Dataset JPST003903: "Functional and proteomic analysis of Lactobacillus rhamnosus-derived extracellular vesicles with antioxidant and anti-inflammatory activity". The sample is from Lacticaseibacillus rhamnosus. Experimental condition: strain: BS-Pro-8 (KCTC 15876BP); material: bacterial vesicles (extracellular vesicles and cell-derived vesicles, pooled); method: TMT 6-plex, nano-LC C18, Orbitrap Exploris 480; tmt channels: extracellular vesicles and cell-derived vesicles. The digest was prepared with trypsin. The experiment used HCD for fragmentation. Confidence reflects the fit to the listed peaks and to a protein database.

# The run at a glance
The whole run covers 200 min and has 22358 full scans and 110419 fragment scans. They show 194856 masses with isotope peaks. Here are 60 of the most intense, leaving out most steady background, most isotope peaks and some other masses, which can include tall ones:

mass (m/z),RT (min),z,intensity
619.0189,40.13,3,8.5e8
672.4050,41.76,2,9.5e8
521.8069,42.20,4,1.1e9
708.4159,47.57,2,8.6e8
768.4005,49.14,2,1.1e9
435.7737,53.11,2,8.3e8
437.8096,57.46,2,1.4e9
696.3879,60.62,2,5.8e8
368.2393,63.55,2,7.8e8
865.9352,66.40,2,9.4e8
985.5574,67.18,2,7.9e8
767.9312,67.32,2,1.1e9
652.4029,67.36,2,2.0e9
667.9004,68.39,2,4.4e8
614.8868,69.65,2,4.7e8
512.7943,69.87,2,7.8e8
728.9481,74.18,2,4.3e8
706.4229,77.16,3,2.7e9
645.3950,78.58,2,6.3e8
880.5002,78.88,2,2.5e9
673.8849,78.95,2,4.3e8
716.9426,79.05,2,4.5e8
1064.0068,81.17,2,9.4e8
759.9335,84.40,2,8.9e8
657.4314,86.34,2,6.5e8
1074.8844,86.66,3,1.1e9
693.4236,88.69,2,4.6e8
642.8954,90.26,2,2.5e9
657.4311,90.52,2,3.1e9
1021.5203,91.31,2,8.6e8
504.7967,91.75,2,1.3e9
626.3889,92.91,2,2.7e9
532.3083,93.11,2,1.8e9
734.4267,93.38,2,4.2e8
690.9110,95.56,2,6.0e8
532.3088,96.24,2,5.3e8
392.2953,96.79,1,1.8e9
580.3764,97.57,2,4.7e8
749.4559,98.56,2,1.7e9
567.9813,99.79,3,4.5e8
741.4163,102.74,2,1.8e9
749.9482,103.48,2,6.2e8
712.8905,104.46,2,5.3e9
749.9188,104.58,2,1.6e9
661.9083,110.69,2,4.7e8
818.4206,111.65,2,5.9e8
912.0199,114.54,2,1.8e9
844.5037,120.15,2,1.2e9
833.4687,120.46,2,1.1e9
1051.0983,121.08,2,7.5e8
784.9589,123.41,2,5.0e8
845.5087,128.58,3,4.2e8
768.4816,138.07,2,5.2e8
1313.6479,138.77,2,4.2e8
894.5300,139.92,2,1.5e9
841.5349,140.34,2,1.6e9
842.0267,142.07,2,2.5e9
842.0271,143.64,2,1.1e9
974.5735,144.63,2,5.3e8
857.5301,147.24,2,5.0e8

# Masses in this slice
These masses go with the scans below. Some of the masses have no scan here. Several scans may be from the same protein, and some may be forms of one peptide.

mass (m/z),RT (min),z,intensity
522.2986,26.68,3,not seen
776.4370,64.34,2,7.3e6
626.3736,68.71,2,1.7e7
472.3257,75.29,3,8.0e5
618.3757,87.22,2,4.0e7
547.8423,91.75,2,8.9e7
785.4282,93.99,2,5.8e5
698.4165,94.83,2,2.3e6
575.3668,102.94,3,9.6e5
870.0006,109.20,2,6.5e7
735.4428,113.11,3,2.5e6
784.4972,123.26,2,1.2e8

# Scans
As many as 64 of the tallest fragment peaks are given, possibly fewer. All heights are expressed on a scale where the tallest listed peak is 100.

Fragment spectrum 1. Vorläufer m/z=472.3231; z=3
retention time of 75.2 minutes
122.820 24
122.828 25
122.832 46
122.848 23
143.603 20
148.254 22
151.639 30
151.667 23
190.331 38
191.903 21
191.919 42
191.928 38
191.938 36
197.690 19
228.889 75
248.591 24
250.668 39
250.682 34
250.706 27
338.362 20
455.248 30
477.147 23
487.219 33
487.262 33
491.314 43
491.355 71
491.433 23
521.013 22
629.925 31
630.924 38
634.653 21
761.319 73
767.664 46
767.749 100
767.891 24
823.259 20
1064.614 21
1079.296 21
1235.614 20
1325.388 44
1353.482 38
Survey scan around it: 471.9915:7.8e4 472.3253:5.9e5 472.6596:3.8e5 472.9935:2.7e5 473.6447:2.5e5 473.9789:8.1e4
Ion assignments: nothing assigned
Rank 1: unidentified

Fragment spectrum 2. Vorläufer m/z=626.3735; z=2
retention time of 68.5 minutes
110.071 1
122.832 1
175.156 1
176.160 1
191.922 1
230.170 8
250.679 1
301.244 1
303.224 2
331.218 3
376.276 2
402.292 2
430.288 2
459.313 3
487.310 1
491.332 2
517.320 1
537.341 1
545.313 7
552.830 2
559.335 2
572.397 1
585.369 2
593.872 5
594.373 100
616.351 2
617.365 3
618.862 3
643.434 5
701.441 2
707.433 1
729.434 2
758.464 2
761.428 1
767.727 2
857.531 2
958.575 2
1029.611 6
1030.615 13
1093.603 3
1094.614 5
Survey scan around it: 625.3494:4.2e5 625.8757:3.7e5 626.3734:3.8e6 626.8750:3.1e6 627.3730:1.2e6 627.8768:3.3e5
Ion assignments:
y1 +K(+229.16) 376.28
y4 +ALM(+15.99) 707.43
b1 +(+229.16)-T 331.22
b2 +V 430.29
b3 +D 545.31
b4 +A 616.35
b5 +L 729.43
y2-CH4SO 459.31
y3-CH4SO 572.40
y4-CH4SO 643.43
y5-CH4SO 758.46
y6-CH4SO 857.53
a1 303.22
a2 402.29
a3 517.32
a5 701.44
p-CH4SO++ 594.37
p-H2O++ 617.37
tag ion 230.17
Rank 1: (+229.16)-TVDALM(+15.99)K(+229.16) [strong, 90%]
Protein: Small ribosomal subunit protein uS10 (rpsJ, A0A0E3CQ80)

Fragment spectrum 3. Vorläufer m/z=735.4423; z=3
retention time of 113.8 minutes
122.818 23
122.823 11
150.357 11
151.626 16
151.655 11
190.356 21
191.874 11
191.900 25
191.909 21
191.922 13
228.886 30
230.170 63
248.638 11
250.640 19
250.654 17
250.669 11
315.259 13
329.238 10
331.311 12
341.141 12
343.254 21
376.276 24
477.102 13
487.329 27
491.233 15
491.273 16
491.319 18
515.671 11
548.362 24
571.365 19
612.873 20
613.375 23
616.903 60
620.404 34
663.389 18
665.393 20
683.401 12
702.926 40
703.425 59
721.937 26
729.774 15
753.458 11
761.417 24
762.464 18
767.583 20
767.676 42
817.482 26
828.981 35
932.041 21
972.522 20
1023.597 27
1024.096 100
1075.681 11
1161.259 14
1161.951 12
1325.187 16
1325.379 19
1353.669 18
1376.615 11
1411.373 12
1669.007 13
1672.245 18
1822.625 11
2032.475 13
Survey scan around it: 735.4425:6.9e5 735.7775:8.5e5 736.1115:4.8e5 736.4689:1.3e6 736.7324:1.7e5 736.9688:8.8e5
Ion assignments:
y1 +K(+229.16) 376.28
y3 +TA 548.36
y4 +D 663.39
y5 +V 762.46
y7++ +K(+229.16)I 616.90
y10++ +SAD 753.46
y11++ +Q 817.48
b1 +(+229.16)-I 343.25
b3 +LD 571.37
b7 972.52
b8++ +K(+229.16) 665.39
b9++ +I 721.94
b11++ +VD 828.98
a1 315.26
p-NH3+++ 729.77
tag ion 230.17
Rank 1: (+229.16)-ILDQSADK(+229.16)IVDTAK(+229.16) [very strong, 99%]
Protein: Small ribosomal subunit protein uS10 (rpsJ, A0A0E3CQ80)

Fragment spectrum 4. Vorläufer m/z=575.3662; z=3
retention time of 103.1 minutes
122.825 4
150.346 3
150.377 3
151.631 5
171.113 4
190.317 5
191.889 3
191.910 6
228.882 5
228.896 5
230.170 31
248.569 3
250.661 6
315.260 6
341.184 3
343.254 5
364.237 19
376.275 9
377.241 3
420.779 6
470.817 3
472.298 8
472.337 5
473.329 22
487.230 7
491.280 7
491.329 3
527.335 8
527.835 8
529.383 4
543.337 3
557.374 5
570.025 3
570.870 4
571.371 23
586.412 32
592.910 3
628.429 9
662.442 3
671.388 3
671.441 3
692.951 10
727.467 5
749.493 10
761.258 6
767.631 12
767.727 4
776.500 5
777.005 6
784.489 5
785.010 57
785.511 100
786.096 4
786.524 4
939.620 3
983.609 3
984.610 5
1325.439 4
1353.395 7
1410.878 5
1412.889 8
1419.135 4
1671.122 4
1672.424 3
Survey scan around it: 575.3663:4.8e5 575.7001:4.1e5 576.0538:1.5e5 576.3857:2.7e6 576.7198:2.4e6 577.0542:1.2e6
Ion assignments:
y1 +K(+229.16) 376.28
y2 +P 473.33
b4 727.47
b4++ 364.24
b5++ +I 420.78
b6 +V 939.62
b7++ +N 527.34
tag ion 230.17
b7++ M+1 527.84
Rank 1: (+229.16)-RLIDIVNPTPK(+229.16) [strong, 90%]
Protein: Small ribosomal subunit protein uS10 (rpsJ, A0A0E3CQ80)

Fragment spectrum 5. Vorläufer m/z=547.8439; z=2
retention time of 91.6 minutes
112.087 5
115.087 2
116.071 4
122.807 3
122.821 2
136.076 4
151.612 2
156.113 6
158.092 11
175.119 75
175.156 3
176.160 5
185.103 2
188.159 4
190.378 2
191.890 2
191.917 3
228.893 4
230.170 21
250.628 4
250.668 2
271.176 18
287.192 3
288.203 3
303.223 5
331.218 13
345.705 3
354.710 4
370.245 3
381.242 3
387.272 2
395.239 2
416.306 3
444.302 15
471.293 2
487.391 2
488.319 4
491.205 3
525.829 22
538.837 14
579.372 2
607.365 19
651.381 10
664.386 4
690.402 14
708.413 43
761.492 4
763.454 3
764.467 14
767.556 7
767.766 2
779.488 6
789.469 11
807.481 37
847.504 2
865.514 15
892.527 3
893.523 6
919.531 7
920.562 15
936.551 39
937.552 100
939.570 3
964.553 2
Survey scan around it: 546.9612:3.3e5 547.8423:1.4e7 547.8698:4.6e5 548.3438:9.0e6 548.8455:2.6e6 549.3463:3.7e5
Ion assignments:
y1 +R 175.12
y2 +L 288.20
y3 +V 387.27
y4 +T 488.32
y5 +Y 651.38
y6 +I 764.47
b1 +(+229.16)-T 331.22
b2 +I 444.30
b3 +Y 607.37
b4 +T 708.41
b5 +V 807.48
b6 +L 920.56
y1-NH3 158.09
y2-NH3 271.18
y3-NH3 370.25
y4-NH3 471.29
b4-H2O 690.40
b5-H2O 789.47
a1 303.22
a2 416.31
a3 579.37
a5 779.49
p-H2O++ 538.84
immonium R-NH3 112.09
immonium Y 136.08
tag ion 230.17
Rank 1: (+229.16)-TIYTVLR [very strong, 99%]
Protein: Small ribosomal subunit protein uS10 (rpsJ, A0A0E3CQ80)

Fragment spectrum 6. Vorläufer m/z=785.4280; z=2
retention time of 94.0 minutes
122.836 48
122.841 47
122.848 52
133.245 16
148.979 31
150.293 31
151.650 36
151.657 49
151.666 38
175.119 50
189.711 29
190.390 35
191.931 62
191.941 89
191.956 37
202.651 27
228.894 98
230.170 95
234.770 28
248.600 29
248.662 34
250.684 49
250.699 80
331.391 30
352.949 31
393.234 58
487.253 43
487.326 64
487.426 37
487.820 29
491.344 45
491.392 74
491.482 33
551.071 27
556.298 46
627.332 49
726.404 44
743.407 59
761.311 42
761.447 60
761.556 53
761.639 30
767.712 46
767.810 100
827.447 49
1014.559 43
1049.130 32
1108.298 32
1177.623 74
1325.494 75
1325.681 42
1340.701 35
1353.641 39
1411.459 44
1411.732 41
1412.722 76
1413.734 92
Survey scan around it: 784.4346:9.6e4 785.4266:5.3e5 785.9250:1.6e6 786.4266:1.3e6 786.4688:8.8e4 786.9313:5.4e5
Ion assignments:
y1 +R 175.12
y7 743.41
y10 +AVT 1014.56
y11 +Y 1177.62
b1 +(+229.16)-Y 393.23
b2 +Y 556.30
b3 +A 627.33
b4 +V 726.40
b5 +T 827.45
tag ion 230.17
Rank 1: (+229.16)-YYAVTPLGETAR [very strong, 99%]
Protein: Transcriptional regulator PadR-like family protein (LRLFYP97_02020, A0A6N3A4E7)

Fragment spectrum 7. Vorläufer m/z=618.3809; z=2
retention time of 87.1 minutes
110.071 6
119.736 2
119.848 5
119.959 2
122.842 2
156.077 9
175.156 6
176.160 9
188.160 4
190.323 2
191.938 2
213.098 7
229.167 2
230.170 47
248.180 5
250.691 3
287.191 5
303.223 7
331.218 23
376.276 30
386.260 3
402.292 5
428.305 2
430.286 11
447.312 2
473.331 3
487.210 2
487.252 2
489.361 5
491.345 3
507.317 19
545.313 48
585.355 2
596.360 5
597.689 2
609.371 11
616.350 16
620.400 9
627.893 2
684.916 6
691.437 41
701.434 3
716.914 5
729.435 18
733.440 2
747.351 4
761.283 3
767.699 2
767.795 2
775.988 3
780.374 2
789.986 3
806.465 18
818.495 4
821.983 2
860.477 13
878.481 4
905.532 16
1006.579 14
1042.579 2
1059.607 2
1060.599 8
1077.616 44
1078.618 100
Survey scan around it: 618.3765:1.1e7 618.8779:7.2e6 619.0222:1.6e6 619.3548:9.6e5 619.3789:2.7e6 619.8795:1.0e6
Relative to scan 2, this peptide measures about 15.99 Da lighter. Recurring here: that scan's b1, b2, b3, b4, b5 and y1. Moved by the same mass: scan 2's y4 to 691.44.
Ion assignments:
y1 +K(+229.16) 376.28
y2 +M 507.32
y3 +L 620.40
y4 +A 691.44
y5 +D 806.47
y6 +V 905.53
b1 +(+229.16)-T 331.22
b2 +V 430.29
b3 +D 545.31
b4 +A 616.35
b5 +L 729.44
b6 +M 860.48
a1 303.22
a2 402.29
a5 701.43
p-H2O++ 609.37
tag ion 230.17
Rank 1: (+229.16)-TVDALMK(+229.16) [strong, 90%]
Protein: Small ribosomal subunit protein uS10 (rpsJ, A0A0E3CQ80)

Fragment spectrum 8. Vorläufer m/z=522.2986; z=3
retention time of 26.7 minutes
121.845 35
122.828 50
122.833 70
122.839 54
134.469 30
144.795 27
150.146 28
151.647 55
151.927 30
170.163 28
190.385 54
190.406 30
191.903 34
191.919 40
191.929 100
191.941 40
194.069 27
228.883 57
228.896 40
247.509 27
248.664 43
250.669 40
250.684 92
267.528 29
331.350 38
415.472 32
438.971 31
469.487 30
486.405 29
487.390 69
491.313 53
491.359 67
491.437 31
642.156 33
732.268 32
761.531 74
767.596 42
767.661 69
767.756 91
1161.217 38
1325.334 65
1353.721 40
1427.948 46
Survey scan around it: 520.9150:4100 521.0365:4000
Ion assignments: nothing assigned
Rank 1: not identified

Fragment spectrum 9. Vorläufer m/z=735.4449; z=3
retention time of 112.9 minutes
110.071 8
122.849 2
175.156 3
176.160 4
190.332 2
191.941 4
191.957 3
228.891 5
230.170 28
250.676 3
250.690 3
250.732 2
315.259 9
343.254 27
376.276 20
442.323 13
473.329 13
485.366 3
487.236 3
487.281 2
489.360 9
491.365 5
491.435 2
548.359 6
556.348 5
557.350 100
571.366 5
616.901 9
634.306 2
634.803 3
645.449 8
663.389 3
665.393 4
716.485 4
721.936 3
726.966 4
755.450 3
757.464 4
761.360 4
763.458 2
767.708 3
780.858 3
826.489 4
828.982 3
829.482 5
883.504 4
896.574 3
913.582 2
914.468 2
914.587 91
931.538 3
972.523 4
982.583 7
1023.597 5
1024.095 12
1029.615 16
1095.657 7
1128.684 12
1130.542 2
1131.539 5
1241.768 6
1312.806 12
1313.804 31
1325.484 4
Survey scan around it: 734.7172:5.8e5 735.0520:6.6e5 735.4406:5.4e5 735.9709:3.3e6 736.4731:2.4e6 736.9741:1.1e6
The same precursor as scan 3. Shared peaks include scan 3's b7, b8++, b9++, b11++, y1, y3, y4 and y7++.
Ion assignments:
y1 +K(+229.16) 376.28
y3 +TA 548.36
y4 +D 663.39
y7++ +K(+229.16)IV 616.90
y13++ 931.54
b1 +(+229.16)-I 343.25
b3 +LD 571.37
b7 972.52
b8++ +K(+229.16) 665.39
b9++ +I 721.94
b11++ +VD 828.98
a1 315.26
tag ion 230.17
b11++ M+1 829.48
Rank 1: (+229.16)-ILDQSADK(+229.16)IVDTAK(+229.16) [very strong, 99%]
Protein: Small ribosomal subunit protein uS10 (rpsJ, A0A0E3CQ80)
Further peaks fit a co-eluting peptide: (+229.16)-LVDPTAGVIK(+229.16)/2 at m/z 735.97, with b2 442.32, y2 489.36, b3 557.35, y4 645.45, y5 716.49, b5 755.45, b6 826.49, b7 883.50, y7 914.59, b8 982.58, y8 1029.62, b9 1095.66, y9 1128.68

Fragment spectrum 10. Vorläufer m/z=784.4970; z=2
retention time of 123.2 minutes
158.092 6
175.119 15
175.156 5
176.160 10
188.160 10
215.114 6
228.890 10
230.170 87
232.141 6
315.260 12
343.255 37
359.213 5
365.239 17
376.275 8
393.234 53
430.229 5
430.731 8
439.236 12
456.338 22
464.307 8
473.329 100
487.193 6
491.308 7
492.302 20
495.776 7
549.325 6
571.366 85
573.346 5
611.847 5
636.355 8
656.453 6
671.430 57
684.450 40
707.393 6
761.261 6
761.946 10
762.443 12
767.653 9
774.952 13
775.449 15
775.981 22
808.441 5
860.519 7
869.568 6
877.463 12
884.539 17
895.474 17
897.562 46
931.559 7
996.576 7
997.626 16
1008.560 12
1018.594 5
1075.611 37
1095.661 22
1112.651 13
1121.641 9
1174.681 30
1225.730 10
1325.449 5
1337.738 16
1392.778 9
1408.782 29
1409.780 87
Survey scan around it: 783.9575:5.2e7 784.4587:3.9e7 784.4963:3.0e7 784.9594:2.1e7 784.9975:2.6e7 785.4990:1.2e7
Against scan 4, this peptide measures about 156.10 Da lighter. The peaks in common include scan 4's y1 and y2. Shifted by that mass: that scan's b4 to 571.37 (b3 here).
Ion assignments:
y1 +K(+229.16) 376.28
y2 +P 473.33
y4 +PT 671.43
y6 +VN 884.54
y7 +I 997.63
y8 +D 1112.65
y9 +I 1225.73
b1 +(+229.16)-L 343.26
b2 +I 456.34
b3 +D 571.37
b4 +I 684.45
b6 +VN 897.56
b8 +PT 1095.66
a1 315.26
a4 656.45
a6 869.57
p-NH3++ 775.98
tag ion 230.17
Rank 1: (+229.16)-LIDIVNPTPK(+229.16) [very strong, 99%]
Protein: Small ribosomal subunit protein uS10 (rpsJ, A0A0E3CQ80)

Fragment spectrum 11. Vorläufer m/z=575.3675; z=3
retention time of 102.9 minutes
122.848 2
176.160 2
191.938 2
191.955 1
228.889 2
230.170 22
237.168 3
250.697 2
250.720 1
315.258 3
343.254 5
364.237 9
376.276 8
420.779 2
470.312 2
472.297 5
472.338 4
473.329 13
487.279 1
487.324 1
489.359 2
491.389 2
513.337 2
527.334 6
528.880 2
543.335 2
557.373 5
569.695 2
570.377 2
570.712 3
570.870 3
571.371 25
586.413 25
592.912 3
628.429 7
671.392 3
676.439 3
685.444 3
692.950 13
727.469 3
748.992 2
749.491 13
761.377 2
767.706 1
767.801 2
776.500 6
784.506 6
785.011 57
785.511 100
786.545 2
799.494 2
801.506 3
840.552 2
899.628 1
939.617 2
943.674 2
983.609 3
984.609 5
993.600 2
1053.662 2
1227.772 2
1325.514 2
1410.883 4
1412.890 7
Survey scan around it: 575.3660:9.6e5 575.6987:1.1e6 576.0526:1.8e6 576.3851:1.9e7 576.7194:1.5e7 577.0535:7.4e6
Same precursor as scan 4 and at about the same time. Shared peaks include that scan's b4, b4++, b5++, b6, b7++, y1 and y2.
Ion assignments:
y1 +K(+229.16) 376.28
y2 +P 473.33
y2++ 237.17
b4 727.47
b4++ 364.24
b5 +I 840.55
b5++ 420.78
b6 +V 939.62
b6++ 470.31
b7 +N 1053.66
b7++ 527.33
p-NH3+++ 569.70
tag ion 230.17
Rank 1: (+229.16)-RLIDIVNPTPK(+229.16) [strong, 85%]
Protein: Small ribosomal subunit protein uS10 (rpsJ, A0A0E3CQ80)

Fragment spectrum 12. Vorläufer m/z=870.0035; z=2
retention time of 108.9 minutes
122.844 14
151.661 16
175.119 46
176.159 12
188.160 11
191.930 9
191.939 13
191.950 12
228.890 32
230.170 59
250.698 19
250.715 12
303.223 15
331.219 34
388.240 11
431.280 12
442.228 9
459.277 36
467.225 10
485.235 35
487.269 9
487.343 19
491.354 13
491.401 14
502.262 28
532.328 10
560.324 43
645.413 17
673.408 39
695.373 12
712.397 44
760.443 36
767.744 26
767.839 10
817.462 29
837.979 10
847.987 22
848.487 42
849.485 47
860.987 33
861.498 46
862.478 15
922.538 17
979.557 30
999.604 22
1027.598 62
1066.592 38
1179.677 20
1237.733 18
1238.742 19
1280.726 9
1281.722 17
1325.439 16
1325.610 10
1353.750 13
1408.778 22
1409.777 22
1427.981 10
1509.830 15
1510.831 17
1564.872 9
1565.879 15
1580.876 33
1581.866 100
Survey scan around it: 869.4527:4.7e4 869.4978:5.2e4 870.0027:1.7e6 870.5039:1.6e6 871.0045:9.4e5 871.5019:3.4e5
Ion assignments:
y1 +R 175.12
y4 +PTE 502.26
y6 +PL 712.40
y8 +PI 922.54
y9 +G 979.56
y10 +S 1066.59
y11 +I 1179.68
y12 +T 1280.73
y14 +GA 1408.78
b1 +(+229.16)-T 331.22
b2 +G 388.24
b3 +A 459.28
b4 +T 560.32
b5 +I 673.41
b6 +S 760.44
b7 +G 817.46
b9 +PI 1027.60
b11 +PL 1237.73
b14 +PTE 1564.87
y4-NH3 485.24
y6-NH3 695.37
a1 303.22
a3 431.28
a4 532.33
a5 645.41
a9 999.60
p-H2O++ 860.99
tag ion 230.17
b11 M+1 1238.74
y14 M+1 1409.78
b14 M+1 1565.88
Rank 1: (+229.16)-TGATISGPIPLPTER [very strong, 99%]
Protein: Small ribosomal subunit protein uS10 (rpsJ, A0A0E3CQ80)

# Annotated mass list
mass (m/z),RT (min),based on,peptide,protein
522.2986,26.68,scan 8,unassigned,-
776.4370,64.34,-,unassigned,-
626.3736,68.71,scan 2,(+229.16)-TVDALM(+15.99)K(+229.16),rpsJ
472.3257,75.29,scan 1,unassigned,-
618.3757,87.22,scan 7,(+229.16)-TVDALMK(+229.16),rpsJ
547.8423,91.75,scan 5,(+229.16)-TIYTVLR,rpsJ
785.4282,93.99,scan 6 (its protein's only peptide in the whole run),(+229.16)-YYAVTPLGETAR,Transcriptional regulator PadR-like family protein (A0A6N3A4E7) (rests on one peptide)
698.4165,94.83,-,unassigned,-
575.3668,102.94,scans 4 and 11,(+229.16)-RLIDIVNPTPK(+229.16),rpsJ
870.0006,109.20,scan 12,(+229.16)-TGATISGPIPLPTER,rpsJ
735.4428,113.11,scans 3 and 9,(+229.16)-ILDQSADK(+229.16)IVDTAK(+229.16),rpsJ
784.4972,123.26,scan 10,(+229.16)-LIDIVNPTPK(+229.16),rpsJ

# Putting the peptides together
- Scans 2, 3, 4, 5, 7, 9, 10, 11 and 12: 6 peptides of Small ribosomal subunit protein uS10 (rpsJ, A0A0E3CQ80). These scans cover residues 17-30, 32-53 and 72-89 of its 102 residues.